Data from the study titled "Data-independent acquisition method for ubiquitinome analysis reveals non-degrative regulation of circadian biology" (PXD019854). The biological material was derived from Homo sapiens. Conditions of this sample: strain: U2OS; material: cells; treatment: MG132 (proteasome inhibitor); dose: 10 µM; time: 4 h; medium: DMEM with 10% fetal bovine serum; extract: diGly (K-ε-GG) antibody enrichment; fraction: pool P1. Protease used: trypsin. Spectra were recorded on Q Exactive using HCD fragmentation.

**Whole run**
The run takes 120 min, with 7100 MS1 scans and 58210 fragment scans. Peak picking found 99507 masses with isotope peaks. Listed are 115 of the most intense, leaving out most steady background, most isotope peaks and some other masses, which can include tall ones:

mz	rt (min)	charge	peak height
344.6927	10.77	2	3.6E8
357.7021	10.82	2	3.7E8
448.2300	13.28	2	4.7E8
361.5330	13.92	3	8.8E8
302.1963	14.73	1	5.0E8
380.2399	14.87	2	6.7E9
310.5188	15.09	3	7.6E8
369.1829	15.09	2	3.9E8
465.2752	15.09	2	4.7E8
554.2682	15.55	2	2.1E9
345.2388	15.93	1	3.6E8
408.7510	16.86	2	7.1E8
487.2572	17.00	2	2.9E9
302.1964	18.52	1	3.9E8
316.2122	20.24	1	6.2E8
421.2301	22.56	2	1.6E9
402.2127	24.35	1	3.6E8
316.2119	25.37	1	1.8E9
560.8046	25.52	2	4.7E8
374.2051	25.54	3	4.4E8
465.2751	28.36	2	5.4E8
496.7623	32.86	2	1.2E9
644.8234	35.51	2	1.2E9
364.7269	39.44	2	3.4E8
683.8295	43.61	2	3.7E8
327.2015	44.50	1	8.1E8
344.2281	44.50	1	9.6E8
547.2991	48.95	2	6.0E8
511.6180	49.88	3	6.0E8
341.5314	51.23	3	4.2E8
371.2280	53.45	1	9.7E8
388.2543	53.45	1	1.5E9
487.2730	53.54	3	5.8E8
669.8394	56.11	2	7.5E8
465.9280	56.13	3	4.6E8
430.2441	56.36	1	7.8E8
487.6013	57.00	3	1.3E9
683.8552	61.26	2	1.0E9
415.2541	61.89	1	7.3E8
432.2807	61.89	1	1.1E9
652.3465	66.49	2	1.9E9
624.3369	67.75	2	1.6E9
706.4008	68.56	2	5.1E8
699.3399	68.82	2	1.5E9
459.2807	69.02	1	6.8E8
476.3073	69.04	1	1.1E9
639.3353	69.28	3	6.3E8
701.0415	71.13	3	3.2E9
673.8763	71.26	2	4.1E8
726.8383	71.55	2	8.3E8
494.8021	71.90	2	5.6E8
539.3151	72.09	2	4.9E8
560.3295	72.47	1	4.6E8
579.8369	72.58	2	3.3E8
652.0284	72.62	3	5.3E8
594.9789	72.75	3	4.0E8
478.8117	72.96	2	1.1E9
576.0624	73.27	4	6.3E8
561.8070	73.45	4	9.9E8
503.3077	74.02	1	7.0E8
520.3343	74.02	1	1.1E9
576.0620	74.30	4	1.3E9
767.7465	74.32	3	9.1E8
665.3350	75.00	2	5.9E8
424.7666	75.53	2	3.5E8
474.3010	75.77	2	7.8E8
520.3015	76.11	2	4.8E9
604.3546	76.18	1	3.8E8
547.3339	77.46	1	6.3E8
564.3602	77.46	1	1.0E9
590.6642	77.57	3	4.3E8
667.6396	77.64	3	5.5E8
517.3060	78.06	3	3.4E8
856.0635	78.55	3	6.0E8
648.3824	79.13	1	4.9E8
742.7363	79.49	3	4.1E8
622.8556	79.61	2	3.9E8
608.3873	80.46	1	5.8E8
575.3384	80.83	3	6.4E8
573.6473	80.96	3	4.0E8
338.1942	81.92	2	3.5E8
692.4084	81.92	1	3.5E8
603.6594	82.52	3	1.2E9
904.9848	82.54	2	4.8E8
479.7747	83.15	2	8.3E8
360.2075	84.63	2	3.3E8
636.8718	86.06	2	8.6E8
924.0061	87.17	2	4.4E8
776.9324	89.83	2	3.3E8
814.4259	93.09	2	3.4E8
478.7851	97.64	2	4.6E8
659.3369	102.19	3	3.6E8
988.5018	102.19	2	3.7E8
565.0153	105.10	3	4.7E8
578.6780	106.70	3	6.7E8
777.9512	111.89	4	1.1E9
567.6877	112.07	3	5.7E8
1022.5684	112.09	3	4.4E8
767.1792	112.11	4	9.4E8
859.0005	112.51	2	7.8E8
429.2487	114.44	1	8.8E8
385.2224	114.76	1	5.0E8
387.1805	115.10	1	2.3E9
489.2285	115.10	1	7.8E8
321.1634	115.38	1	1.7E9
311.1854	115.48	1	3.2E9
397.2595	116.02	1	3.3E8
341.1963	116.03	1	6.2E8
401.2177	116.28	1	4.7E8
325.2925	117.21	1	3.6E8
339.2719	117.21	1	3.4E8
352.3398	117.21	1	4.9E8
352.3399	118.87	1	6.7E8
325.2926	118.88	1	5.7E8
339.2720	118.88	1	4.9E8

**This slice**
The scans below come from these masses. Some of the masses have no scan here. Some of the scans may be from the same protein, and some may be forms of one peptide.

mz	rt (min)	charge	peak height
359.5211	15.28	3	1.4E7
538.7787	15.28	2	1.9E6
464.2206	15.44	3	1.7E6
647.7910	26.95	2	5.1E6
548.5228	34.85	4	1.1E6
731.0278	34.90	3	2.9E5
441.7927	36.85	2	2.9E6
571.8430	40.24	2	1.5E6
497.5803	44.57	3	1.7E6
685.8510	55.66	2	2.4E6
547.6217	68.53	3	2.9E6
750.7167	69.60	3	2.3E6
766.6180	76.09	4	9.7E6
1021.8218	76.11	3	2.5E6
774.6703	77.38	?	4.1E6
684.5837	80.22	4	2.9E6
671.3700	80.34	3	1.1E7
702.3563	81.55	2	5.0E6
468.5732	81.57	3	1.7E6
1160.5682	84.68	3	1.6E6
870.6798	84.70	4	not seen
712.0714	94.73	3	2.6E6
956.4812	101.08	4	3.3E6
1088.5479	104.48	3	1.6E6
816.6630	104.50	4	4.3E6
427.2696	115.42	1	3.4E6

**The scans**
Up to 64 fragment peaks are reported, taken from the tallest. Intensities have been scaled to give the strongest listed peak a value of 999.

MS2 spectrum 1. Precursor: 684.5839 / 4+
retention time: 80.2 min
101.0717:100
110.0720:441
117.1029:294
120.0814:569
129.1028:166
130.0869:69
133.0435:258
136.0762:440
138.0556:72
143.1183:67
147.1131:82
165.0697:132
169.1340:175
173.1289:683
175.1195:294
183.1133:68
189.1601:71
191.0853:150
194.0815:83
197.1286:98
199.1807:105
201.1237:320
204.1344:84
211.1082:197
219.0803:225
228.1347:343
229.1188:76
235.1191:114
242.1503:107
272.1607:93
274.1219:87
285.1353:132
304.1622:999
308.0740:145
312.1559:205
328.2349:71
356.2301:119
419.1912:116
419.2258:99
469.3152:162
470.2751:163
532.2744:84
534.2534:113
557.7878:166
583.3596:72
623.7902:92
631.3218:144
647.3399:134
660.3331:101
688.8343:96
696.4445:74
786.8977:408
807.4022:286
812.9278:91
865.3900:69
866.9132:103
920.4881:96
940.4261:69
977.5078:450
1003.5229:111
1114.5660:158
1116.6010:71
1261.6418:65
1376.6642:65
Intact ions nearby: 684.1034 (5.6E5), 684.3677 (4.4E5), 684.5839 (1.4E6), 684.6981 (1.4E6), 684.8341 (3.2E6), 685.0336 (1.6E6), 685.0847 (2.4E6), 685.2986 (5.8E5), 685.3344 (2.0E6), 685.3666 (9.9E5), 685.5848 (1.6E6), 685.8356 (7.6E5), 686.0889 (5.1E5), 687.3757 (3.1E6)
Call: VQK(gg)LLC(cam)M(ox)C(cam)PVDFHGIFQLDER 99%
Fragment annotation:
m/z 304.1622: y2
m/z 120.0814: immonium F
m/z 977.5078: y8
m/z 110.0720: immonium H
m/z 786.8977: y13 2+
m/z 228.1347: b2
m/z 201.1237: int LD-CO
m/z 175.1195: y1
m/z 807.4022: y6
m/z 133.0435: immonium C(cam)
m/z 312.1559: int PVD
m/z 211.1082: b2-NH3
m/z 169.1340: int PV-CO
m/z 557.7878: y9 2+
m/z 470.2751: b3
m/z 469.3152: int K(gg)LL
m/z 1114.5660: y9
m/z 308.0740: int C(cam)M(ox)
m/z 631.3218: y10 2+
m/z 285.1353: int FH
m/z 356.2301: int K(gg)L
m/z 419.1912: y3
m/z 242.1503: int QL
m/z 866.9132: y14 2+
m/z 660.3331: y5
m/z 101.0717: immonium Q
m/z 197.1286: int PV
m/z 688.8343: y11 2+
m/z 920.4881: y7
m/z 274.1219: int LC(cam)
m/z 532.2744: y4
m/z 229.1188: int LD
m/z 696.4445: b5
m/z 583.3596: b4
m/z 328.2349: int K(gg)L-CO
m/z 940.4261: y15 2+
m/z 1376.6642: y11
m/z 1261.6418: y10

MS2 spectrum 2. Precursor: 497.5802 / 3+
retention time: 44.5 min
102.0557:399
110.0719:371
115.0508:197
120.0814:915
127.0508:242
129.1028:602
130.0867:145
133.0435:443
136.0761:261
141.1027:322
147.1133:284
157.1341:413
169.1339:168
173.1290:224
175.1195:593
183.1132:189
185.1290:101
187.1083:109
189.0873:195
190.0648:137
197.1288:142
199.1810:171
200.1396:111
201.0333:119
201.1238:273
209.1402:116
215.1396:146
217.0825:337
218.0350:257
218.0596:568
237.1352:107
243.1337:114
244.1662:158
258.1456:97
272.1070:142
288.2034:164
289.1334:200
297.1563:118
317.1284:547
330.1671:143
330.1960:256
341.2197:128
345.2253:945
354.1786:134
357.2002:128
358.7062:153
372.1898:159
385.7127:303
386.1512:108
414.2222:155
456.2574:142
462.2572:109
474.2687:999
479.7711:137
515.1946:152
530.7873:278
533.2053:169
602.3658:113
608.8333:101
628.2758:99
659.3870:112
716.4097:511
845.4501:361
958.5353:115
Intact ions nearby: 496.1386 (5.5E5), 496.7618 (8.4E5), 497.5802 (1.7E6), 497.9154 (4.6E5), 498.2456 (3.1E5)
Call: C(cam)GVSELEK(gg)EGLR 99%
Fragment annotation:
m/z 474.2687: y4
m/z 345.2253: y3
m/z 175.1195: y1
m/z 218.0596: b2
m/z 317.1284: b3
m/z 716.4097: y5
m/z 133.0435: a1
m/z 102.0557: immonium E
m/z 845.4501: y6
m/z 217.0825: int SE
m/z 289.1334: a3
m/z 189.0873: int SE-CO
m/z 533.2053: b5
m/z 288.2034: y2
m/z 372.1898: int EK(gg)
m/z 414.2222: y6-H2O 2+
m/z 358.7062: y5 2+
m/z 515.1946: b5-H2O
m/z 215.1396: int EL-CO
m/z 330.1671: int SEL
m/z 456.2574: y4-H2O
m/z 190.0648: a2
m/z 479.7711: y7 2+
m/z 354.1786: int EK(gg)-H2O
m/z 958.5353: y7
m/z 243.1337: int EL
m/z 187.1083: int VS
m/z 386.1512: b4-H2O
m/z 628.2758: b6-H2O

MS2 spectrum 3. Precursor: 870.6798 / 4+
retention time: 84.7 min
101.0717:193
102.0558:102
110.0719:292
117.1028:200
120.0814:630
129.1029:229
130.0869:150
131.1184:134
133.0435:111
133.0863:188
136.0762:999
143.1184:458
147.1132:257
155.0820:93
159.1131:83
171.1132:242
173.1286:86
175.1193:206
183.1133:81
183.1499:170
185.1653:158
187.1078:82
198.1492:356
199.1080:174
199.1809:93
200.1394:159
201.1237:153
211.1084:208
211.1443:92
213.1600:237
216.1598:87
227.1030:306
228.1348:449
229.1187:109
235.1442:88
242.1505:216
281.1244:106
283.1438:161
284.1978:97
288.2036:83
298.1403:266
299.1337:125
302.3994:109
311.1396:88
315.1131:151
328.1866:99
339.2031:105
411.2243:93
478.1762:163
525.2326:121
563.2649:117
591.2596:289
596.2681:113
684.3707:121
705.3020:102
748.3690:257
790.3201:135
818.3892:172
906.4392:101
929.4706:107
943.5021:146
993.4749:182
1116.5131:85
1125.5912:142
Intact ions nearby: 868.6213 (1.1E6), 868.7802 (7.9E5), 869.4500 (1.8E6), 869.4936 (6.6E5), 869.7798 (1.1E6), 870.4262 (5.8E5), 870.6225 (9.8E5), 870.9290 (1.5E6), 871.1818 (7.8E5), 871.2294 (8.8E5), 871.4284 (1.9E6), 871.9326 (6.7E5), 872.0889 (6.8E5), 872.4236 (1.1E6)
Call: VQPGC(cam)YLPSNPEAIVLDIDYK(gg)SGTPM(ox)QSAAK 90%
Fragment annotation:
m/z 136.0762: immonium Y
m/z 228.1348: b2
m/z 591.2596: int PGC(cam)YL
m/z 298.1403: int PEA
m/z 748.3690: y7
m/z 147.1132: y1
m/z 129.1029: y1-H2O
m/z 211.1084: b2-NH3
m/z 101.0717: immonium Q
m/z 993.4749: y10
m/z 818.3892: b7
m/z 478.1762: int PGC(cam)Y
m/z 200.1394: a2
m/z 201.1237: y2-NH3
m/z 315.1131: int PGC(cam)
m/z 130.0869: y1-NH3
m/z 299.1337: int PSN
m/z 684.3707: y7-CH4SO
m/z 525.2326: int PSNPE
m/z 596.2681: int PSNPEA
m/z 133.0435: immonium C(cam)
m/z 929.4706: y10-CH4SO
m/z 281.1244: int PSN-H2O
m/z 102.0558: immonium E
m/z 705.3020: b6
m/z 906.4392: y9
m/z 328.1866: int VLD
m/z 284.1978: int AIV
m/z 411.2243: int PEAI
m/z 1116.5131: b10

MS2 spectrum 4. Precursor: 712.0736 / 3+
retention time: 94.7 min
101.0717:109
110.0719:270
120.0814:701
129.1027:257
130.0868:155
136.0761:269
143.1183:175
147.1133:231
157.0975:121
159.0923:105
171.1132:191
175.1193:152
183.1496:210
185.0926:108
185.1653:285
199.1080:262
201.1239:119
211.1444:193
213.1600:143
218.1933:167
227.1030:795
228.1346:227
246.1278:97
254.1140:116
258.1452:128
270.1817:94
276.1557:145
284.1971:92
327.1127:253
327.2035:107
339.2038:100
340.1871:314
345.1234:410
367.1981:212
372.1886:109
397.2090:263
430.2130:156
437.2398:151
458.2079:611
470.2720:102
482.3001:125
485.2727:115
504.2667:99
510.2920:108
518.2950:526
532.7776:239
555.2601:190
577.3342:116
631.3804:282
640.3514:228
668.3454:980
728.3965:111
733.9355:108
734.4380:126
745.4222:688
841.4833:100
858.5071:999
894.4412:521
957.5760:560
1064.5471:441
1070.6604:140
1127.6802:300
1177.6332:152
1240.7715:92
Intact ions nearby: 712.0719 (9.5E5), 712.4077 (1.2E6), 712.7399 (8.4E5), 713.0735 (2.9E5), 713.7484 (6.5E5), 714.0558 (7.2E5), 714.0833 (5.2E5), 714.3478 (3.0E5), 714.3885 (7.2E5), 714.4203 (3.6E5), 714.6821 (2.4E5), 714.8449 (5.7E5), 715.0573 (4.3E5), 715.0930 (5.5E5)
Call: PSC(cam)LPLPELGLVLNLK(gg)EK 99%
Fragment annotation:
m/z 858.5071: y6
m/z 668.3454: b6
m/z 227.1030: int PE
m/z 745.4222: y5
m/z 458.2079: b4
m/z 957.5760: y7
m/z 518.2950: y3
m/z 894.4412: b8
m/z 1064.5471: b10
m/z 345.1234: b3
m/z 340.1871: int LPE
m/z 1127.6802: y9
m/z 185.1653: int LV-CO
m/z 631.3804: y4
m/z 397.2090: int PELG
m/z 199.1080: int PE-CO
m/z 129.1027: y1-H2O
m/z 327.1127: b3-H2O
m/z 147.1133: y1
m/z 640.3514: a6
m/z 228.1346: int LN
m/z 183.1496: int LP-CO
m/z 211.1444: int LP
m/z 171.1132: int LG
m/z 555.2601: b5
m/z 143.1183: int LG-CO
m/z 430.2130: a4
m/z 130.0868: y1-NH3
m/z 1177.6332: b11
m/z 437.2398: int PLPE
m/z 276.1557: y2
m/z 213.1600: int LV
m/z 1070.6604: y8
m/z 258.1452: y2-H2O
m/z 734.4380: y12 2+ M+1
m/z 157.0975: a2
m/z 485.2727: int LK(gg)E
m/z 728.3965: y5-NH3
m/z 372.1886: int K(gg)E
m/z 185.0926: b2
m/z 733.9355: y12 2+
m/z 510.2920: int PELGL
m/z 327.2035: int VLN
m/z 470.2720: int NLK(gg)
m/z 841.4833: y6-NH3
m/z 270.1817: int GLV
m/z 1240.7715: y10
m/z 284.1971: int LGL

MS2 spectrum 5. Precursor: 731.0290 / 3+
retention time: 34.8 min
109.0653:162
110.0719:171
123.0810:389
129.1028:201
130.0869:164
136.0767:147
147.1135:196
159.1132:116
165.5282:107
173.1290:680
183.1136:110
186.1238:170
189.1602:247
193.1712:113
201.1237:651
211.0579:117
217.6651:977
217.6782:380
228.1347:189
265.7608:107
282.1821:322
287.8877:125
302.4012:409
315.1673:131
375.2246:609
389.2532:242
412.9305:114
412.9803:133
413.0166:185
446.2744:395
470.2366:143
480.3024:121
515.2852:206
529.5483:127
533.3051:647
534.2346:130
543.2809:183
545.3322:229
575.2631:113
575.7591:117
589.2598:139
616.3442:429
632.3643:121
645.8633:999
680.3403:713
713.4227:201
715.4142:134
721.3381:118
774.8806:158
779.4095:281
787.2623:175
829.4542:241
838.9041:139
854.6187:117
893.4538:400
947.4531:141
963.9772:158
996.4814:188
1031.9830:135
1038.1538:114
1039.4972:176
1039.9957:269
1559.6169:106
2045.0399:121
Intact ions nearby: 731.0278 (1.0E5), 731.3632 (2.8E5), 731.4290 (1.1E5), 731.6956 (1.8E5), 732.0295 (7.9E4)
Call: ISVTNEHSESTLNVM(ox)SGK(gg)K 99%
Fragment annotation:
m/z 680.3403: y5
m/z 173.1290: a2
m/z 201.1237: b2
m/z 533.3051: y4
m/z 616.3442: y5-CH4SO
m/z 893.4538: y7
m/z 446.2744: y3
m/z 282.1821: b3-H2O
m/z 779.4095: y6
m/z 1039.9957: y18 2+ M+1
m/z 389.2532: y2
m/z 829.4542: y7-CH4SO
m/z 515.2852: b5
m/z 129.1028: y1-H2O
m/z 147.1135: y1
m/z 1039.4972: y18 2+
m/z 110.0719: immonium H
m/z 130.0869: y1-NH3
m/z 838.9041: y14 2+
m/z 715.4142: y6-CH4SO
m/z 315.1673: int VTN
m/z 534.2346: b10-NH3 2+
m/z 183.1136: b2-H2O

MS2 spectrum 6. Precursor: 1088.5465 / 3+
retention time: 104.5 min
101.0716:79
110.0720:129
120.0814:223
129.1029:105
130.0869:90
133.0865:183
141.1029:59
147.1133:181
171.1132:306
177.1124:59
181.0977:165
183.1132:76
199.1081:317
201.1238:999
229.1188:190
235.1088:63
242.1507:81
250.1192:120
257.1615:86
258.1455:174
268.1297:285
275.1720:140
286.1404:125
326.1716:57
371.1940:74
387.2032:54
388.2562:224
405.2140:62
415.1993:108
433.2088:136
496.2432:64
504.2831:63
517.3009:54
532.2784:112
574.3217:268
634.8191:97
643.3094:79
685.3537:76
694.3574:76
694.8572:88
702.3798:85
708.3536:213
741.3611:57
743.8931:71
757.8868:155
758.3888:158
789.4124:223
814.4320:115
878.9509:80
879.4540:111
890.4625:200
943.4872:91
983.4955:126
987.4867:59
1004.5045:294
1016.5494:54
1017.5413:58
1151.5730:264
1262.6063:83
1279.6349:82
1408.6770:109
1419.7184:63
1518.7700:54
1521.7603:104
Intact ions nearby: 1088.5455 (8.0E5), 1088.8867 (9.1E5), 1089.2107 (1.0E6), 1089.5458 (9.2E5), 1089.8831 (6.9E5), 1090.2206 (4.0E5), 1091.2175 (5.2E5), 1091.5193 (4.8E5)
Call: DLPTSFVK(gg)EIHDFVLEQFNTSQGELQK 99%
Fragment annotation:
m/z 201.1238: a2
m/z 199.1081: int PT
m/z 171.1132: int PT-CO
m/z 1004.5045: y9
m/z 268.1297: int PTS-H2O
m/z 574.3217: y5
m/z 1151.5730: y10
m/z 388.2562: y3
m/z 120.0814: immonium F
m/z 789.4124: y7
m/z 890.4625: y8
m/z 229.1188: b2
m/z 147.1133: y1
m/z 258.1455: y2-NH3
m/z 181.0977: int PT-H2O
m/z 275.1720: y2
m/z 433.2088: int PTSF
m/z 110.0720: immonium H
m/z 286.1404: int PTS
m/z 532.2784: int PTSFV
m/z 1408.6770: y12
m/z 129.1029: y1-H2O
m/z 1521.7603: y13
m/z 130.0869: y1-NH3
m/z 257.1615: y2-H2O
m/z 702.3798: y6
m/z 1262.6063: y11-NH3
m/z 1279.6349: y11
m/z 242.1507: int LQ
m/z 101.0716: immonium Q
m/z 643.3094: b6-H2O
m/z 685.3537: y6-NH3
m/z 371.1940: int LEQ
m/z 496.2432: b5-H2O
m/z 235.1088: int SF
m/z 987.4867: y9-NH3
m/z 326.1716: b3
m/z 517.3009: y4

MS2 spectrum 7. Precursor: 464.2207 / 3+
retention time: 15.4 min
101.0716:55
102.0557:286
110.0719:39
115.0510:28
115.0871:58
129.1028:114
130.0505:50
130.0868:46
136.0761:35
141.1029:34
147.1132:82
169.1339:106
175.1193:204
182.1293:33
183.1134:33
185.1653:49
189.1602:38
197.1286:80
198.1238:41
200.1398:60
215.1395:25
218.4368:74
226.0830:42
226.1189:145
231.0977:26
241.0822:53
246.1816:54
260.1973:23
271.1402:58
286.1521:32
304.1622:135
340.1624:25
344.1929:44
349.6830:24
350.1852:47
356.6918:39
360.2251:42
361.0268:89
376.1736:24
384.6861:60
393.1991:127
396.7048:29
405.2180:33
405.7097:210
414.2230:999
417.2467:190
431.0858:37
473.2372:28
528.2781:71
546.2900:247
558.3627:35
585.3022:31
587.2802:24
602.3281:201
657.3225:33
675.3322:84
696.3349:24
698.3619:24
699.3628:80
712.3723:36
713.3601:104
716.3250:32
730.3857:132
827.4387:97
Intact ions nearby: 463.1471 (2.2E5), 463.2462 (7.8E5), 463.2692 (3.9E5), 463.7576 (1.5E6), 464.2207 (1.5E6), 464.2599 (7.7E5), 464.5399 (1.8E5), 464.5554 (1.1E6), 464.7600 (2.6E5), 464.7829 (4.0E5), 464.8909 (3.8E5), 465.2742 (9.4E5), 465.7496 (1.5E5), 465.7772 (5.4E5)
Call: TK(gg)ENEEELER 99%
Fragment annotation:
m/z 102.0557: immonium E
m/z 546.2900: y4
m/z 175.1193: y1
m/z 417.2467: y3
m/z 304.1622: y2
m/z 675.3322: y5
m/z 528.2781: y4-H2O
m/z 344.1929: b2
m/z 657.3225: y5-H2O
m/z 716.3250: b5
m/z 286.1521: y2-H2O
m/z 473.2372: b3
m/z 587.2802: b4

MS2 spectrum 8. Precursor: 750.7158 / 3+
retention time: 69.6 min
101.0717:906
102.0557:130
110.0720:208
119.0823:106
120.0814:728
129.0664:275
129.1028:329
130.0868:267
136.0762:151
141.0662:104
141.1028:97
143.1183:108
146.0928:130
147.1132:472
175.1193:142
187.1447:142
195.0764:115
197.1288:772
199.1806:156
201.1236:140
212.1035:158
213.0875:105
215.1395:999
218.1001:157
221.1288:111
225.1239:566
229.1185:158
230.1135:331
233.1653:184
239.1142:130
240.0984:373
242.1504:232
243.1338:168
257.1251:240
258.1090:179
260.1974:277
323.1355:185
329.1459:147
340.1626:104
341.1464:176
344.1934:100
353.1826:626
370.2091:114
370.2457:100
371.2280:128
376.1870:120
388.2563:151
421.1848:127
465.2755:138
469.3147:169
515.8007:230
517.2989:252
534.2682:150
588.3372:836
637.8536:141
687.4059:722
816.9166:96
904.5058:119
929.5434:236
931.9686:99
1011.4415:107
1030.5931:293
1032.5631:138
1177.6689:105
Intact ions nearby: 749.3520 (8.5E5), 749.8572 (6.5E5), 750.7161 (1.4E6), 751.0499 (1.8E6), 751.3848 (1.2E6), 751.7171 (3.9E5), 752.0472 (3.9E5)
Call: ELQQTQEDTFTK(gg)VAEQIK 99%
Fragment annotation:
m/z 215.1395: a2
m/z 101.0717: immonium Q
m/z 588.3372: y5
m/z 120.0814: immonium F
m/z 687.4059: y6
m/z 353.1826: b3-H2O
m/z 225.1239: b2-H2O
m/z 147.1132: y1
m/z 240.0984: int QE-H2O
m/z 230.1135: int QT
m/z 129.1028: y1-H2O
m/z 1030.5931: y8
m/z 260.1974: y2
m/z 130.0868: y1-NH3
m/z 517.2989: y4
m/z 257.1251: int QQ
m/z 929.5434: y7
m/z 242.1504: int LQ
m/z 515.8007: y8 2+
m/z 258.1090: int QE
m/z 243.1338: b2
m/z 212.1035: int QT-H2O
m/z 388.2563: y3
m/z 329.1459: int AEQ
m/z 465.2755: y7 2+
m/z 102.0557: a1
m/z 371.2280: y3-NH3
m/z 370.2091: int LQQ
m/z 1177.6689: y9
m/z 344.1934: int TK(gg)
m/z 370.2457: y3-H2O
m/z 931.9686: y15-NH3 2+
m/z 816.9166: y13-H2O 2+

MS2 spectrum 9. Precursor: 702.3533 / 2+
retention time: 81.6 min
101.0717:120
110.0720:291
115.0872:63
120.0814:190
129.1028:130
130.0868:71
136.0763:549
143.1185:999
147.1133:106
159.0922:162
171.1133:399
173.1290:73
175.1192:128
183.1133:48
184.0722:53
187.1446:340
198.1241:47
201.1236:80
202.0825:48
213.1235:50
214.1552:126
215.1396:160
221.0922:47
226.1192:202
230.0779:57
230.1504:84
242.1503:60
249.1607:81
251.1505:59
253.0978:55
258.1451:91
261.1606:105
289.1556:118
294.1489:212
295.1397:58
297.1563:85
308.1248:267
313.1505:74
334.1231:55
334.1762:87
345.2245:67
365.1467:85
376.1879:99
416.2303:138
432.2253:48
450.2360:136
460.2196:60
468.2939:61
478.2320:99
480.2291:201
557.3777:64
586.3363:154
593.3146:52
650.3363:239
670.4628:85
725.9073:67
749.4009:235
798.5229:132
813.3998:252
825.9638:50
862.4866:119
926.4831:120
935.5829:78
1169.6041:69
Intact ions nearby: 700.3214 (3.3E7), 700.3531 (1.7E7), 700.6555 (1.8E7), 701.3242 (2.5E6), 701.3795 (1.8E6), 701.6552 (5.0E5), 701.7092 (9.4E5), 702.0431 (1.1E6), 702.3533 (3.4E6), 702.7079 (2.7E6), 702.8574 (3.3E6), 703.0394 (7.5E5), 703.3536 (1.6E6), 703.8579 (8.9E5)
Call: GISGYIYGLWM(ox)K 99%
Fragment annotation:
m/z 143.1185: a2
m/z 136.0763: immonium Y
m/z 171.1133: b2
m/z 308.1248: int SGY
m/z 813.3998: y6
m/z 650.3363: y5
m/z 749.4009: y6-CH4SO
m/z 294.1489: y2
m/z 480.2291: y3
m/z 159.0922: immonium W
m/z 586.3363: y5-CH4SO
m/z 416.2303: y3-CH4SO
m/z 450.2360: a5
m/z 129.1028: y1-H2O
m/z 926.4831: y7
m/z 862.4866: y7-CH4SO
m/z 147.1133: y1
m/z 478.2320: b5
m/z 258.1451: b3
m/z 334.1762: int GYI
m/z 297.1563: b4-H2O
m/z 230.1504: a3
m/z 201.1236: int IS
m/z 173.1290: int IS-CO
m/z 130.0868: y1-NH3
m/z 1169.6041: y10-CH4SO
m/z 460.2196: b5-H2O
m/z 334.1231: int WM(ox)
m/z 593.3146: y4
m/z 183.1133: int IS-H2O
m/z 221.0922: int GY
Probably co-isolated: NDPQSITADDLHQLLVVAR, 3+, precursor 702.37. Ions: y1 175.1192, b2 230.0779, y3 345.2245, y5 557.3777, y6 670.4628, y7 798.5229, y8 935.5829

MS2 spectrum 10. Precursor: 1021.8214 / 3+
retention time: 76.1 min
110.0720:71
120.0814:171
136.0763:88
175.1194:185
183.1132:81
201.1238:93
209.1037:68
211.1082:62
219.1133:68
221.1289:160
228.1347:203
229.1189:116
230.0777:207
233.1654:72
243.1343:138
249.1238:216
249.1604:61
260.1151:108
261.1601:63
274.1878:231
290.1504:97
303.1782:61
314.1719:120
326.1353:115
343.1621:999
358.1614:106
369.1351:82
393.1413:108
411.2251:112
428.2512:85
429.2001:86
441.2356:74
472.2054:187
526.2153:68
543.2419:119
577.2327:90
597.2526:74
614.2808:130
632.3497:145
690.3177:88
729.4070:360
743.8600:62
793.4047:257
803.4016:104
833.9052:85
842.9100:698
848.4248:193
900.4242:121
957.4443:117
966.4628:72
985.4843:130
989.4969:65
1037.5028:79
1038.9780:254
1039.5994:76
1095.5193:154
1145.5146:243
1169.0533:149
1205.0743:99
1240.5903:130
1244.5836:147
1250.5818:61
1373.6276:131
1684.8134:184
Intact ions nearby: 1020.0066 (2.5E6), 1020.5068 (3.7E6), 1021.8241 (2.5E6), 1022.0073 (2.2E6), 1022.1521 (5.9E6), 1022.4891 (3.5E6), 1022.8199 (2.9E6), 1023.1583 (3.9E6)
Call: INDLEAAFIYNDPTLEVC(cam)HSESK(gg)QR 99%
Fragment annotation:
m/z 343.1621: b3
m/z 842.9100: y13 2+
m/z 1038.9780: y16 2+
m/z 1145.5146: y8
m/z 230.0777: int ND
m/z 228.1347: b2
m/z 848.4248: y6
m/z 472.2054: int NDLE
m/z 175.1194: y1
m/z 1684.8134: y13
m/z 120.0814: immonium F
m/z 1095.5193: y17 2+
m/z 1169.0533: y18 2+
m/z 1244.5836: y9
m/z 632.3497: y4
m/z 243.1343: int LE
m/z 1373.6276: y10
m/z 614.2808: y9-NH3 2+
m/z 985.4843: y7
m/z 900.4242: y14 2+
m/z 314.1719: int LEA
m/z 957.4443: y15 2+
m/z 229.1189: int DL
m/z 326.1353: b3-NH3
m/z 393.1413: int YND
m/z 358.1614: int DLE
m/z 290.1504: int AAF
m/z 201.1238: int DL-CO
m/z 136.0763: immonium Y
m/z 429.2001: int DLEA
m/z 833.9052: y13-H2O 2+
m/z 441.2356: int PTLE
m/z 233.1654: int FI-CO
m/z 110.0720: immonium H
m/z 219.1133: int AF
m/z 261.1601: int FI
m/z 743.8600: y11 2+
m/z 211.1082: b2-NH3
m/z 303.1782: y2

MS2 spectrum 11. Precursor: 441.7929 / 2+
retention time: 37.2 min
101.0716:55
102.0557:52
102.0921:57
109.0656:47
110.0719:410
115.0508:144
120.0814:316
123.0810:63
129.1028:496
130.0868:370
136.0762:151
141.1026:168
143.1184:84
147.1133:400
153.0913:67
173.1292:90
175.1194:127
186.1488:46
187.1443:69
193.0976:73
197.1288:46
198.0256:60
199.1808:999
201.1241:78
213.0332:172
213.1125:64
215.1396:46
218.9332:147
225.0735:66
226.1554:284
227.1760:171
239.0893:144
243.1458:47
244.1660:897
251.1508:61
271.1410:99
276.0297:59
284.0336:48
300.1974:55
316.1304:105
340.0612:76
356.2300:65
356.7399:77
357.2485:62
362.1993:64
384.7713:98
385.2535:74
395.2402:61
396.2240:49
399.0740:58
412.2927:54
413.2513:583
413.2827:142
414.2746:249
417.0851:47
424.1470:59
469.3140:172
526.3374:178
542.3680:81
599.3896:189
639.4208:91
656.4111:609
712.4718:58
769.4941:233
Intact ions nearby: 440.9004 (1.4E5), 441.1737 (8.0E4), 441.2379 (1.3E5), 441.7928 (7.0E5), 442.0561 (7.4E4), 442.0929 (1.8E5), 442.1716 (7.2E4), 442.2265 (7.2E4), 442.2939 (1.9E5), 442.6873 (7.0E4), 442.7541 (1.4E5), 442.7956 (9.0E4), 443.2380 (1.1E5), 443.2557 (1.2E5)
Call: LLK(gg)GLPK 99%
Fragment annotation:
m/z 199.1808: a2
m/z 244.1660: y2
m/z 656.4111: y5
m/z 413.2513: int LK(gg)G
m/z 129.1028: y1-H2O
m/z 147.1133: y1
m/z 130.0868: y1-NH3
m/z 226.1554: y2-H2O
m/z 414.2746: y4
m/z 769.4941: y6
m/z 526.3374: b4
m/z 469.3140: b3
m/z 227.1760: b2
m/z 639.4208: b5
m/z 385.2535: y6 2+
m/z 356.2300: int LK(gg)
m/z 357.2485: y3

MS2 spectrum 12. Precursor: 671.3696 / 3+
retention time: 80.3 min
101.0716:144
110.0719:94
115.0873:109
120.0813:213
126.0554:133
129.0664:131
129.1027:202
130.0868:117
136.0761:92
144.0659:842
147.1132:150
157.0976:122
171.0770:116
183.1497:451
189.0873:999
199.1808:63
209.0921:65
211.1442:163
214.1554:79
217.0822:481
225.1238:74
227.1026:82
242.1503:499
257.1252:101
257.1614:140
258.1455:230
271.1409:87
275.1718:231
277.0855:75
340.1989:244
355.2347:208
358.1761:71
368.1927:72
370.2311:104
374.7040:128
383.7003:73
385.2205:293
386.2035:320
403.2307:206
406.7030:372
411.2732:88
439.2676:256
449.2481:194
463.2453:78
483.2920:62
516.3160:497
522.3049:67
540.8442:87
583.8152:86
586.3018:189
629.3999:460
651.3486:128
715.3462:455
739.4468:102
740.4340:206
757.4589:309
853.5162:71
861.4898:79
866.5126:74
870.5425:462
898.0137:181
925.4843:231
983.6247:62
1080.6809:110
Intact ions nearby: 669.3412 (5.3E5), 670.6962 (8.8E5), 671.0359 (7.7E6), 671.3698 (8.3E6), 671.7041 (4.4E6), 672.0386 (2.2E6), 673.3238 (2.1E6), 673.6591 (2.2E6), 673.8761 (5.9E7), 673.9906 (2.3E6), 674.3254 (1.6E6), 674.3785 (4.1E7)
Call: DTPK(gg)VM(ox)EPILQILQQK via the M+1 peak 98%
Fragment annotation:
m/z 189.0873: a2
m/z 242.1503: int LQ
m/z 516.3160: y4
m/z 217.0822: b2
m/z 870.5425: y7
m/z 629.3999: y5
m/z 715.3462: int PK(gg)VM(ox)E
m/z 183.1497: int PI-CO
m/z 386.2035: y3-NH3
m/z 757.4589: y6
m/z 385.2205: y3-H2O
m/z 439.2676: int PK(gg)V
m/z 340.1989: int PK(gg)
m/z 275.1718: y2
m/z 258.1455: y2-NH3
m/z 355.2347: int ILQ
m/z 403.2307: y3
m/z 740.4340: y6-NH3
m/z 129.1027: y1-H2O
m/z 586.3018: int PK(gg)VM(ox)
m/z 898.0137: y14 2+
m/z 211.1442: int PI
m/z 147.1132: y1
m/z 101.0716: immonium Q
m/z 257.1614: y2-H2O
m/z 130.0868: y1-NH3
m/z 1080.6809: y9
m/z 257.1252: int QQ
m/z 540.8442: y9 2+
m/z 227.1026: int EP
m/z 214.1554: int LQ-CO
m/z 277.0855: int M(ox)E
m/z 853.5162: y7-NH3
m/z 209.0921: int EP-H2O
m/z 483.2920: int QILQ
m/z 983.6247: y8

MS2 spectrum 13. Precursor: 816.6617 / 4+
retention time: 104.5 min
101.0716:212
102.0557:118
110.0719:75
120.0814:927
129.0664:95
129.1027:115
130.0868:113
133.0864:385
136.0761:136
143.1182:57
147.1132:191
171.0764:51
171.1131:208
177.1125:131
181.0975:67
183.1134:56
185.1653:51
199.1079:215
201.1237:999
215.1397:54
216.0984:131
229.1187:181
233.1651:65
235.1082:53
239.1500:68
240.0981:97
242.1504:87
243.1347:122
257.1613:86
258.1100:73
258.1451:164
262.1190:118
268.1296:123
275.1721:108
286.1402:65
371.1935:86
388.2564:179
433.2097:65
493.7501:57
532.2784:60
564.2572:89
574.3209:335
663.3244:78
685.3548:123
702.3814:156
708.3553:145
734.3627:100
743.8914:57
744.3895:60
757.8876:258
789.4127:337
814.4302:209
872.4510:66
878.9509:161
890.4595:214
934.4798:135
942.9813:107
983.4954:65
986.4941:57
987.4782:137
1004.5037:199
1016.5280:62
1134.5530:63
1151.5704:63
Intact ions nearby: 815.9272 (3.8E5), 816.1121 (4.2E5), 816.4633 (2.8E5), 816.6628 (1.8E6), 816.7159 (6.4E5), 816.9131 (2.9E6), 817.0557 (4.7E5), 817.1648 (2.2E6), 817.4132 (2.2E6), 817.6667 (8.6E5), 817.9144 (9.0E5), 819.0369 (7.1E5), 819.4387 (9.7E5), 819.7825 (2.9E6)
The same neutral mass as scan 6, in a different charge state and at about the same time. Recurring here: scan 6's y2, y3, y5, y6, y7, y8, y9 and y10.
Call: DLPTSFVK(gg)EIHDFVLEQFNTSQGELQK 90%
Fragment annotation:
m/z 201.1237: a2
m/z 120.0814: immonium F
m/z 789.4127: y7
m/z 574.3209: y5
m/z 199.1079: int PT
m/z 890.4595: y8
m/z 101.0716: immonium Q
m/z 171.1131: int PT-CO
m/z 1004.5037: y9
m/z 147.1132: y1
m/z 229.1187: b2
m/z 388.2564: y3
m/z 258.1451: y2-NH3
m/z 702.3814: y6
m/z 987.4782: y9-NH3
m/z 216.0984: int NT
m/z 685.3548: y6-NH3
m/z 268.1296: int PTS-H2O
m/z 243.1347: int EI
m/z 102.0557: immonium E
m/z 262.1190: int FN
m/z 129.1027: y1-H2O
m/z 130.0868: y1-NH3
m/z 275.1721: y2
m/z 240.0981: int EQ-H2O
m/z 242.1504: int LQ
m/z 257.1613: y2-H2O
m/z 371.1935: int LEQ
m/z 110.0719: immonium H
m/z 258.1100: int EQ
m/z 181.0975: int PT-H2O
m/z 872.4510: y8-H2O
m/z 433.2097: int PTSF
m/z 286.1402: int PTS
m/z 1134.5530: y10-NH3
m/z 1151.5704: y10
m/z 532.2784: int PTSFV
m/z 986.4941: y9-H2O
m/z 493.7501: y9-H2O 2+
m/z 215.1397: int EI-CO
m/z 235.1082: int SF
Probably co-isolated: FIEC(cam)YIAEQNM(ox)VSIAVGC(cam)ATR, 3+, precursor 816.72. Ions: y5 564.2572, y6 663.3244, y7 734.3627, y9 934.4798

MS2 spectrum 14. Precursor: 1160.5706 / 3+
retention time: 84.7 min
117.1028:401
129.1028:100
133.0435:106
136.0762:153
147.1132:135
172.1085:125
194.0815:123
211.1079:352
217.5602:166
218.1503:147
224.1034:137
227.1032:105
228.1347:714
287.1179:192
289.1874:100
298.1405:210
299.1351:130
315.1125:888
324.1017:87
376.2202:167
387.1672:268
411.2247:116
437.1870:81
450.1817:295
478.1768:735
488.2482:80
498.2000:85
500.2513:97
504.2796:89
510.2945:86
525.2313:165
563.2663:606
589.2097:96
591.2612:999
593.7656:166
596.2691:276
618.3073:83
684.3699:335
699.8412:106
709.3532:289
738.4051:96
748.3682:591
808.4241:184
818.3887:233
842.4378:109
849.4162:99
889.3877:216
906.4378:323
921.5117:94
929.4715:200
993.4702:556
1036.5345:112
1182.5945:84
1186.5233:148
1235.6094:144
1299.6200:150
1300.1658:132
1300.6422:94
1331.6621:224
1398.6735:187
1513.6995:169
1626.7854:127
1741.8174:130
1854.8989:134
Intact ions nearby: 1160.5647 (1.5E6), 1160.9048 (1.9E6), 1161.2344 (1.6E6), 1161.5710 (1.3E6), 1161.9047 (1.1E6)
Same neutral mass as scan 3, at another charge and at about the same time. Shared peaks include that scan's b2, b7, y1, y7, y9 and y10.
Call: VQPGC(cam)YLPSNPEAIVLDIDYK(gg)SGTPM(ox)QSAAK 99%
Fragment annotation:
m/z 591.2612: int PGC(cam)YL
m/z 315.1125: int PGC(cam)
m/z 478.1768: int PGC(cam)Y
m/z 228.1347: b2
m/z 748.3682: y7
m/z 993.4702: y10
m/z 211.1079: b2-NH3
m/z 684.3699: y7-CH4SO
m/z 906.4378: y9
m/z 596.2691: int PSNPEA
m/z 818.3887: b7
m/z 1331.6621: y24 2+
m/z 298.1405: int PEA
m/z 929.4715: y10-CH4SO
m/z 1398.6735: y12
m/z 1513.6995: y13
m/z 376.2202: y4
m/z 525.2313: int PSNPE
m/z 136.0762: immonium Y
m/z 218.1503: y2
m/z 1235.6094: y11
m/z 147.1132: y1
m/z 1854.8989: y16
m/z 299.1351: int PSN
m/z 1741.8174: y15
m/z 1626.7854: y14
m/z 411.2247: int PEAI
m/z 842.4378: y9-CH4SO
m/z 699.8412: y12 2+
m/z 133.0435: immonium C(cam)
m/z 289.1874: y3
m/z 129.1028: y1-H2O
m/z 849.4162: y8
m/z 504.2796: y5
m/z 510.2945: int PEAIV
m/z 1182.5945: y21 2+
m/z 618.3073: y11 2+
m/z 437.1870: int C(cam)YL
m/z 488.2482: int K(gg)SGT

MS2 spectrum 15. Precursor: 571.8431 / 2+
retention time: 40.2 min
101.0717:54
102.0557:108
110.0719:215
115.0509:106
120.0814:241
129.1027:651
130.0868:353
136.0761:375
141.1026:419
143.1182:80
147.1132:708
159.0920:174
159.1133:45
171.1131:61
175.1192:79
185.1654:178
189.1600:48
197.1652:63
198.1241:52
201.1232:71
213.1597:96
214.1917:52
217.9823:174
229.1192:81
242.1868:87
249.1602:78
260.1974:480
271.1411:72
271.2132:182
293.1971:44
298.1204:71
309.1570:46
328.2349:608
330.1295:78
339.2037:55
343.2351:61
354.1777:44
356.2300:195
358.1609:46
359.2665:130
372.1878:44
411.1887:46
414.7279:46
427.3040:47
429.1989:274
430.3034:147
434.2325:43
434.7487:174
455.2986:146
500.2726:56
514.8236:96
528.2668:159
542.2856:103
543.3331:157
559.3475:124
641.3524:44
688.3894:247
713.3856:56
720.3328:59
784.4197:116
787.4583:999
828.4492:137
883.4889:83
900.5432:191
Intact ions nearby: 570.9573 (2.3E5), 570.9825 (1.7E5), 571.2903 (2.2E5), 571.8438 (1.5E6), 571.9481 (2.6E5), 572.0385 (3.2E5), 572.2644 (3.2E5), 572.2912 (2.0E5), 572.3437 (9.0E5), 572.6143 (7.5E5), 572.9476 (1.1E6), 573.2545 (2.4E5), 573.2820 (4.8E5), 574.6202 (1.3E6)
Call: K(gg)IVEEAVLK 99%
Fragment annotation:
m/z 787.4583: y7
m/z 147.1132: y1
m/z 129.1027: y1-H2O
m/z 328.2349: a2
m/z 260.1974: y2
m/z 130.0868: y1-NH3
m/z 429.1989: int VEEA
m/z 688.3894: y6
m/z 356.2300: b2
m/z 900.5432: y8
m/z 185.1654: int IV-CO
m/z 430.3034: y4
m/z 455.2986: b3
m/z 359.2665: y3
m/z 559.3475: y5
m/z 784.4197: b6
m/z 102.0557: immonium E
m/z 213.1597: int IV
m/z 242.1868: y2-H2O
m/z 883.4889: b7
m/z 229.1192: int VE
m/z 143.1182: int AV-CO
m/z 330.1295: int EEA
m/z 201.1232: int VE-CO
m/z 171.1131: int AV
m/z 713.3856: b5
m/z 339.2037: b2-NH3
m/z 427.3040: a3
m/z 358.1609: int VEE

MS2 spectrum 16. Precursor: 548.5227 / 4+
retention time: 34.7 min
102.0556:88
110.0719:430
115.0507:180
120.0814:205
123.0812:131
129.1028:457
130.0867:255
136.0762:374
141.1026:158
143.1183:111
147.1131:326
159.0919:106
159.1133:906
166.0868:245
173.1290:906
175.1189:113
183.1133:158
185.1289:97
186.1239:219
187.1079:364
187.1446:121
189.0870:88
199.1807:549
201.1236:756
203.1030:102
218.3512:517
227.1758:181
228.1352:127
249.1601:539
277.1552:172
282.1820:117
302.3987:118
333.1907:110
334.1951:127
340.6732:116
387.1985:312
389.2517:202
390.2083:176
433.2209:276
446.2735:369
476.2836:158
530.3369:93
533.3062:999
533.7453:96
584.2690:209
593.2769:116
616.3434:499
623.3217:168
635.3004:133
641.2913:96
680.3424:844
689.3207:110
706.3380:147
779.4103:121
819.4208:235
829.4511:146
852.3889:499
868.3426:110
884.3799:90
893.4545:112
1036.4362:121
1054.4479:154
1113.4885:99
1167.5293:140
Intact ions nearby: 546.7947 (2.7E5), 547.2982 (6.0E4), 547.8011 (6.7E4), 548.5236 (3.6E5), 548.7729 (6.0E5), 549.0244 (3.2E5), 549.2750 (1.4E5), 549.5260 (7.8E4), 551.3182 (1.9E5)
The same neutral mass as scan 5, in a different charge state and at about the same time. The peaks in common include scan 5's b2, y1, y2, y3, y4, y5, y6 and y7.
Call: ISVTNEHSESTLNVM(ox)SGK(gg)K 99%
Fragment annotation:
m/z 533.3062: y4
m/z 173.1290: a2
m/z 680.3424: y5
m/z 201.1236: b2
m/z 616.3434: y5-CH4SO
m/z 129.1028: y1-H2O
m/z 110.0719: immonium H
m/z 446.2735: y3
m/z 147.1131: y1
m/z 387.1985: int SGK(gg)
m/z 130.0867: y1-NH3
m/z 584.2690: b11-H2O 2+
m/z 389.2517: y2
m/z 390.2083: y6 2+
m/z 183.1133: b2-H2O
m/z 829.4511: y7-CH4SO
m/z 1167.5293: b11-H2O
m/z 779.4103: y6
m/z 282.1820: b3-H2O
m/z 593.2769: b11 2+
m/z 340.6732: y5 2+
m/z 893.4545: y7
m/z 533.7453: b10-H2O 2+
m/z 102.0556: immonium E

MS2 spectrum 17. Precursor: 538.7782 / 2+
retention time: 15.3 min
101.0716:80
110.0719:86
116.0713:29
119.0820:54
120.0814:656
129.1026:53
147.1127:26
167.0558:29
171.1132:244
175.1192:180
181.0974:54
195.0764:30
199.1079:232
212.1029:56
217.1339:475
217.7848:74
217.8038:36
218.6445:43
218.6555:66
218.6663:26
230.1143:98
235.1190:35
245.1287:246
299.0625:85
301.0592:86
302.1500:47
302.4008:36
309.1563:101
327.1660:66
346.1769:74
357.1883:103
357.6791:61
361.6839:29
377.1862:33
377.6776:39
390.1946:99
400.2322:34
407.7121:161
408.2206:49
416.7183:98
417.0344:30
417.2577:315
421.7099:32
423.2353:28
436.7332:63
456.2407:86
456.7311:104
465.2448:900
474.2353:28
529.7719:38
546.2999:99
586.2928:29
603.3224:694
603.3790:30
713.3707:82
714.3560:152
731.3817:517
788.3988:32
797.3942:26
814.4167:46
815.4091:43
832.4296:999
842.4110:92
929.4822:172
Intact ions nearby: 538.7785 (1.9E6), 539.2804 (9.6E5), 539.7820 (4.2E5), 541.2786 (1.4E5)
Call: FPTQGEK(gg)R 99%
Fragment annotation:
m/z 832.4296: y6
m/z 465.2448: y7 2+
m/z 603.3224: y4
m/z 120.0814: immonium F
m/z 731.3817: y5
m/z 217.1339: a2
m/z 417.2577: y2
m/z 245.1287: b2
m/z 171.1132: int PT-CO
m/z 199.1079: int PT
m/z 175.1192: y1
m/z 929.4822: y7
m/z 407.7121: y6-H2O 2+
m/z 714.3560: y5-NH3
m/z 456.7311: y7-NH3 2+
m/z 357.1883: y5-H2O 2+
m/z 309.1563: int PTQ-H2O
m/z 546.2999: y3
m/z 416.7183: y6 2+
m/z 230.1143: int TQ
m/z 456.2407: y7-H2O 2+
m/z 713.3707: y5-H2O
m/z 101.0716: immonium Q
m/z 346.1769: b3
m/z 327.1660: int PTQ
m/z 357.6791: y5-NH3 2+
m/z 212.1029: int TQ-H2O
m/z 181.0974: int PT-H2O
m/z 814.4167: y6-H2O
m/z 815.4091: y6-NH3
m/z 529.7719: precursor-H2O 2+
m/z 400.2322: y2-NH3
m/z 586.2928: y4-NH3
m/z 474.2353: b4

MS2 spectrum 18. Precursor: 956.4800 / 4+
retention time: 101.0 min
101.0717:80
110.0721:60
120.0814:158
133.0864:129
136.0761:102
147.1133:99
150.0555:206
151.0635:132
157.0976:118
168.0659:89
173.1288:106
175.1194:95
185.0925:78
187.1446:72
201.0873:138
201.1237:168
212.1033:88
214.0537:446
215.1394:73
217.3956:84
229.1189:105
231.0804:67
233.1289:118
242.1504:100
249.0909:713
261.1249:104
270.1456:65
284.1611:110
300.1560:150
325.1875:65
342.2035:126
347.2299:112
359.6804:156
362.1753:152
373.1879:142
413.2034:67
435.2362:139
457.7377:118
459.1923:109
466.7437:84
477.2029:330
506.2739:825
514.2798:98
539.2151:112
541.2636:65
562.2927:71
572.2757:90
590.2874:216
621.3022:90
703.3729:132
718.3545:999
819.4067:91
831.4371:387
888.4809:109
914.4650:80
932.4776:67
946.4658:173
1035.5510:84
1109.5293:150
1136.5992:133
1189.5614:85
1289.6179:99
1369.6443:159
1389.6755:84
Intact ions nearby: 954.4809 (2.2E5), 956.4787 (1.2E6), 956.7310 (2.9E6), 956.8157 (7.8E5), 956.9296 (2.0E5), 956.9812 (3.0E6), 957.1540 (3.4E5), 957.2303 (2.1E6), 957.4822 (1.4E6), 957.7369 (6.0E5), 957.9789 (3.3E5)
Call: TM(ox)LDILQTLSLSLSADIHK(gg)DQPYYDIPDAPYR 99%
Fragment annotation:
m/z 718.3545: y6
m/z 506.2739: y4
m/z 249.0909: b2
m/z 831.4371: b7
m/z 477.2029: b4
m/z 590.2874: b5
m/z 946.4658: y8
m/z 201.1237: int LS
m/z 1369.6443: y11
m/z 359.6804: y6 2+
m/z 362.1753: b3
m/z 300.1560: int ADI
m/z 1109.5293: y9
m/z 435.2362: y3
m/z 703.3729: b6
m/z 342.2035: int LDI
m/z 233.1289: int PY-CO
m/z 539.2151: int PYYD
m/z 459.1923: b4-H2O
m/z 173.1288: int LS-CO
m/z 229.1189: int LD
m/z 261.1249: int PY
m/z 136.0761: immonium Y
m/z 242.1504: int LQ
m/z 1289.6179: y21 2+
m/z 175.1194: y1
m/z 621.3022: y5
m/z 572.2757: b5-H2O
m/z 1189.5614: y19 2+
m/z 1389.6755: y23 2+
m/z 914.4650: b8-H2O
m/z 101.0717: immonium Q
m/z 185.0925: b2-CH4SO
m/z 215.1394: int TL
m/z 187.1446: int TL-CO
m/z 562.2927: a5
m/z 413.2034: b4-CH4SO
m/z 231.0804: b2-H2O
m/z 932.4776: b8
m/z 110.0721: immonium H

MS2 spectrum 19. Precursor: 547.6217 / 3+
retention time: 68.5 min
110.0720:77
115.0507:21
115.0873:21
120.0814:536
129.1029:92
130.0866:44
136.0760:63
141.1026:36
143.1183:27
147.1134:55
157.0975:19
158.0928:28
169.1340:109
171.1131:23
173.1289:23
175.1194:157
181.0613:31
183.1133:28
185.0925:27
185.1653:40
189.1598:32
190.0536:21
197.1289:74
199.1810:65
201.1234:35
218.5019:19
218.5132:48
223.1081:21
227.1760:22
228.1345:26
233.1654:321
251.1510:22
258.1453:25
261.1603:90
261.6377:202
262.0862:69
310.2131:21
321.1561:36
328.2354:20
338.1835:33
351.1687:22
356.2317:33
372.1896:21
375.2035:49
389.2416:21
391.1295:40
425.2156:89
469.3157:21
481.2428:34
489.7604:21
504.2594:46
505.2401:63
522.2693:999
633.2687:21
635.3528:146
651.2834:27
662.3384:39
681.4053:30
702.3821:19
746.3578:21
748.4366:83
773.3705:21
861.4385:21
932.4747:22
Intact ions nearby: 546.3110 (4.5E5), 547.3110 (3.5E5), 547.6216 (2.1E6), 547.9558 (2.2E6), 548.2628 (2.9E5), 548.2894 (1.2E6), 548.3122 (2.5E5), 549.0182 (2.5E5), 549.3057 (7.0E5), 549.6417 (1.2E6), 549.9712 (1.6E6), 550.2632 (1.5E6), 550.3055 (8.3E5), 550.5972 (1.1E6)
Call: FLNM(ox)EK(gg)LLPSYR 99%
Fragment annotation:
m/z 522.2693: y4
m/z 120.0814: immonium F
m/z 233.1654: a2
m/z 261.6377: y4 2+
m/z 175.1194: y1
m/z 635.3528: y5
m/z 261.1603: b2
m/z 425.2156: y3
m/z 748.4366: y6
m/z 262.0862: int NM(ox)
m/z 199.1810: int LL-CO
m/z 505.2401: y4-NH3
m/z 136.0760: immonium Y
m/z 375.2035: b3
m/z 504.2594: y4-H2O
m/z 391.1295: int NM(ox)E
m/z 321.1561: y2-NH3
m/z 356.2317: int K(gg)L
m/z 338.1835: y2
m/z 158.0928: y1-NH3
m/z 651.2834: b5
m/z 185.0925: int PS
m/z 228.1345: int LN
m/z 227.1760: int LL
m/z 372.1896: int EK(gg)
m/z 469.3157: int K(gg)LL
m/z 633.2687: b5-H2O
m/z 328.2354: int K(gg)L-CO
m/z 157.0975: int PS-CO

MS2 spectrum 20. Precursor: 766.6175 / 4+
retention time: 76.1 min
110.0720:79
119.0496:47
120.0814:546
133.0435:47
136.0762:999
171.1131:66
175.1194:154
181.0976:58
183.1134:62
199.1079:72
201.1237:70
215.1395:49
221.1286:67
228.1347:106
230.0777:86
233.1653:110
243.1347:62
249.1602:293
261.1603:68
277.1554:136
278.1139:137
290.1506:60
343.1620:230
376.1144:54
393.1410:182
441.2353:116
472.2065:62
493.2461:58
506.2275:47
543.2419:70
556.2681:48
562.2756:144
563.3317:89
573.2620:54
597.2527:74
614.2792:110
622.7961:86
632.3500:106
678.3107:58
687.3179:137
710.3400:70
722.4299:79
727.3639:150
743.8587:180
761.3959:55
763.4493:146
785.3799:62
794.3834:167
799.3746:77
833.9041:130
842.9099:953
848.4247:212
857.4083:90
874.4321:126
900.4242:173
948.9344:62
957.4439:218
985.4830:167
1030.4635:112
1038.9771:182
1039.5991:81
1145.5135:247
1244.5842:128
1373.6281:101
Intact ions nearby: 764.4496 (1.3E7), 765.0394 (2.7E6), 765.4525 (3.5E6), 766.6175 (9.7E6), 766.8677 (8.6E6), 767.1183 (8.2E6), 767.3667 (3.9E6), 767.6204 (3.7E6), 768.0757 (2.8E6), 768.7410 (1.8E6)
Same neutral mass as scan 10, in a different charge state and at about the same time. Shared peaks include that scan's y8, y9, y10, y11 2+, y13 2+, y14 2+, y15 2+ and y16 2+.
Call: INDLEAAFIYNDPTLEVC(cam)HSESK(gg)QR 99%
Fragment annotation:
m/z 136.0762: immonium Y
m/z 842.9099: y13 2+
m/z 120.0814: immonium F
m/z 249.1602: int IY-CO
m/z 1145.5135: y8
m/z 343.1620: b3
m/z 957.4439: y15 2+
m/z 848.4247: y6
m/z 1038.9771: y16 2+
m/z 393.1410: int YND
m/z 743.8587: y11 2+
m/z 900.4242: y14 2+
m/z 985.4830: y7
m/z 794.3834: y12 2+
m/z 175.1194: y1
m/z 727.3639: b7
m/z 562.2756: y13 3+
m/z 278.1139: int YN
m/z 687.3179: y10 2+
m/z 277.1554: int IY
m/z 833.9041: y13-H2O 2+
m/z 1244.5842: y9
m/z 874.4321: b8
m/z 441.2353: int PTLE
m/z 1030.4635: y16-NH3 2+
m/z 233.1653: int FI-CO
m/z 614.2792: y9-NH3 2+
m/z 228.1347: b2
m/z 632.3500: y4
m/z 1373.6281: y10
m/z 857.4083: b8-NH3
m/z 622.7961: y9 2+
m/z 230.0777: int ND
m/z 110.0720: immonium H
m/z 199.1079: int PT
m/z 710.3400: b7-NH3
m/z 261.1603: int FI
m/z 171.1131: int PT-CO
m/z 472.2065: int NDLE
m/z 785.3799: y12-H2O 2+
m/z 948.9344: y15-NH3 2+
m/z 243.1347: int LE
m/z 290.1506: int AAF
m/z 493.2461: y7 2+
m/z 181.0976: int PT-H2O
m/z 678.3107: y10-H2O 2+
m/z 761.3959: y5
m/z 573.2620: y8 2+
m/z 215.1395: int TL
m/z 506.2275: int IYND
m/z 133.0435: immonium C(cam)

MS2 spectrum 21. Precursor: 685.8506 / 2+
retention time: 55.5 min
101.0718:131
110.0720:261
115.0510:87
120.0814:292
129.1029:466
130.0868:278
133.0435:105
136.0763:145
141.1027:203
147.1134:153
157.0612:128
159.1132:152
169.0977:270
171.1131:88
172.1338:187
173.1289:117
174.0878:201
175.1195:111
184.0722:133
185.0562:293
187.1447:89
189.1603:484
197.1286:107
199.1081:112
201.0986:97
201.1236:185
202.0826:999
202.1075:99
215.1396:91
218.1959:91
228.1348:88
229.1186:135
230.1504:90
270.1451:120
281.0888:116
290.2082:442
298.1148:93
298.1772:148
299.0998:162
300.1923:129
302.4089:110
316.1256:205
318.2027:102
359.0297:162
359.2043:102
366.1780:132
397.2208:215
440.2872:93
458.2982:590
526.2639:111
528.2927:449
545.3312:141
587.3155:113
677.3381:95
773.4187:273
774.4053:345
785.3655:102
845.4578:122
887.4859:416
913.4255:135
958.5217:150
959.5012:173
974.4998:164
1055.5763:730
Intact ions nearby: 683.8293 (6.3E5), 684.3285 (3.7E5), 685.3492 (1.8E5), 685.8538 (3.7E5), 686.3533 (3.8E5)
Call: no confident match

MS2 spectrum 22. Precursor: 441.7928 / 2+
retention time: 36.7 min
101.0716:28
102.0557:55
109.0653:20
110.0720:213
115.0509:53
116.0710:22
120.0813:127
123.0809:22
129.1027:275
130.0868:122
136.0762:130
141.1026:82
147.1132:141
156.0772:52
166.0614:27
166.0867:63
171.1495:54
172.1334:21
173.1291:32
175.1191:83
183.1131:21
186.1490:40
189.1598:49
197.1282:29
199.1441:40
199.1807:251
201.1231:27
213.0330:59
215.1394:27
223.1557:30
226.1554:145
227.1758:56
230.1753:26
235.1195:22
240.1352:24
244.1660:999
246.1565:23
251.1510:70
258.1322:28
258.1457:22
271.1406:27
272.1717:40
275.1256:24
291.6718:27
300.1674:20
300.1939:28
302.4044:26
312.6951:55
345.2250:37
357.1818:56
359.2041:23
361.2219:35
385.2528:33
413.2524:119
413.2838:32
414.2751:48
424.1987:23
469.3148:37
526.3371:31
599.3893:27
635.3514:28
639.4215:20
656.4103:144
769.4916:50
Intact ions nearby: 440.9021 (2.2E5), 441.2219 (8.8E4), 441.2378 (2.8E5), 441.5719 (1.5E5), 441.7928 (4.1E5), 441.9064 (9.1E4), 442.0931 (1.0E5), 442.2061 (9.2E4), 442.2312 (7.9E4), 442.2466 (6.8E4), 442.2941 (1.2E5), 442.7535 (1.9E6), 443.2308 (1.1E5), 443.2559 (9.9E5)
Same precursor as scan 11. Recurring here: scan 11's b4, b5, y1, y2, y4, y5, y6 and y6 2+.
Call: LLK(gg)GLPK 99%
Fragment annotation:
m/z 244.1660: y2
m/z 129.1027: y1-H2O
m/z 199.1807: a2
m/z 226.1554: y2-H2O
m/z 656.4103: y5
m/z 147.1132: y1
m/z 130.0868: y1-NH3
m/z 413.2524: int LK(gg)G
m/z 227.1758: b2
m/z 769.4916: y6
m/z 414.2751: y4
m/z 272.1717: int K(gg)G-CO
m/z 469.3148: b3
m/z 385.2528: y6 2+
m/z 526.3371: b4
m/z 639.4215: b5
m/z 300.1674: int K(gg)G

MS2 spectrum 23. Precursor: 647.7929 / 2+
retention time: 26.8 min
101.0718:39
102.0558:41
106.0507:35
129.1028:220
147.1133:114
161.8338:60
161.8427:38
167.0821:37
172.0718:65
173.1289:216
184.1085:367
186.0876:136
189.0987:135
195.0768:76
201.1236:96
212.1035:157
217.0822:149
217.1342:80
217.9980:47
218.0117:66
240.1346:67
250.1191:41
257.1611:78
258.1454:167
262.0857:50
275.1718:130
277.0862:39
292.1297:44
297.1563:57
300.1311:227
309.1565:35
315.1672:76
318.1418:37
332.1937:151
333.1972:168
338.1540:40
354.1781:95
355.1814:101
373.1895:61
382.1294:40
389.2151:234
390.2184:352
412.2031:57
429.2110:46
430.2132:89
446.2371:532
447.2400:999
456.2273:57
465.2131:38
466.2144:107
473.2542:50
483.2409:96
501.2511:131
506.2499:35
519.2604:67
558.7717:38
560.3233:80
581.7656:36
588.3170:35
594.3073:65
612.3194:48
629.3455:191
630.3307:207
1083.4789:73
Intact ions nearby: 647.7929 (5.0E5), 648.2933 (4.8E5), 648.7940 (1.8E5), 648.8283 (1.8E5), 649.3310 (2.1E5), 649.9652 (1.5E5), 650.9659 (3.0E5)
Call: NPPFTK(gg)NM(ox)ES 55%
Fragment annotation:
m/z 184.1085: a2
m/z 212.1035: b2
m/z 217.0822: y2-H2O
m/z 195.0768: b2-NH3
m/z 1083.4789: y8
m/z 456.2273: b4
m/z 292.1297: b3-NH3
m/z 102.0558: immonium E
m/z 382.1294: y3
m/z 581.7656: y9-H2O 2+
m/z 309.1565: b3
m/z 106.0507: y1

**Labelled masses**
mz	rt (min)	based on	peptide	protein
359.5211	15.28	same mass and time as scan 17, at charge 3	FPTQGEK(gg)R	PI4KA (or a close relative)
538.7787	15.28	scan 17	FPTQGEK(gg)R	PI4KA (or a close relative)
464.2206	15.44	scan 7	TK(gg)ENEEELER	PI4KA
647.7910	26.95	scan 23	NPPFTK(gg)NM(ox)ES (uncertain)	TAF2, if the peptide is right
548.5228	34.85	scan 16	ISVTNEHSESTLNVM(ox)SGK(gg)K	PI4KA
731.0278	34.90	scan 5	ISVTNEHSESTLNVM(ox)SGK(gg)K	PI4KA
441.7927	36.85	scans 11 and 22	LLK(gg)GLPK	PI4KA
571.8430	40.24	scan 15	K(gg)IVEEAVLK	PI4KA
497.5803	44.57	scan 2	C(cam)GVSELEK(gg)EGLR	PI4KA (or a close relative)
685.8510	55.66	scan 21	unknown	-
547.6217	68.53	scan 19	FLNM(ox)EK(gg)LLPSYR	TAF2
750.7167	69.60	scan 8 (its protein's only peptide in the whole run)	ELQQTQEDTFTK(gg)VAEQIK	CCDC171 (rests on one peptide)
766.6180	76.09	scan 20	INDLEAAFIYNDPTLEVC(cam)HSESK(gg)QR	TAF2
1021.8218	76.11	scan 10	INDLEAAFIYNDPTLEVC(cam)HSESK(gg)QR	TAF2
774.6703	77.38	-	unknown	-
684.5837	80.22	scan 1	VQK(gg)LLC(cam)M(ox)C(cam)PVDFHGIFQLDER	PI4KA
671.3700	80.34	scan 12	DTPK(gg)VM(ox)EPILQILQQK via the M+1 peak	PI4KA
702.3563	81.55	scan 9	GISGYIYGLWM(ox)K	TAF2
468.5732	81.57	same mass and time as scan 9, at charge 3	GISGYIYGLWM(ox)K	TAF2
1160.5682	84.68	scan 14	VQPGC(cam)YLPSNPEAIVLDIDYK(gg)SGTPM(ox)QSAAK	PI4KA
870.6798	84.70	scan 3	VQPGC(cam)YLPSNPEAIVLDIDYK(gg)SGTPM(ox)QSAAK	PI4KA
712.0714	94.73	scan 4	PSC(cam)LPLPELGLVLNLK(gg)EK	TAF2
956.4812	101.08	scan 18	TM(ox)LDILQTLSLSLSADIHK(gg)DQPYYDIPDAPYR	PI4KA
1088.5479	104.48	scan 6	DLPTSFVK(gg)EIHDFVLEQFNTSQGELQK	PI4KA
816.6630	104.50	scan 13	DLPTSFVK(gg)EIHDFVLEQFNTSQGELQK	PI4KA
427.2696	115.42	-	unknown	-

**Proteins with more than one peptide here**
- Scans 1, 2, 3, 5, 6, 7, 11, 12, 13, 14, 15, 16, 17, 18 and 22: 11 peptides of Phosphatidylinositol 4-kinase alpha (PI4KA, P42356). These scans cover residues 53-73, 103-109, 338-346, 390-416, 538-556, 629-644, 957-966, 1009-1040, 1392-1399, 1770-1800 and 1812-1823 of its 2102 residues. 2 of the peptides could also come from a close relative.
- Scans 4, 9, 10, 19 and 20: 4 peptides of Transcription initiation factor TFIID subunit 2 (TAF2, Q6P1X5). These scans cover residues 77-101, 372-383, 836-847 and 984-1001 of its 1199 residues. Scan 23 may belong here too.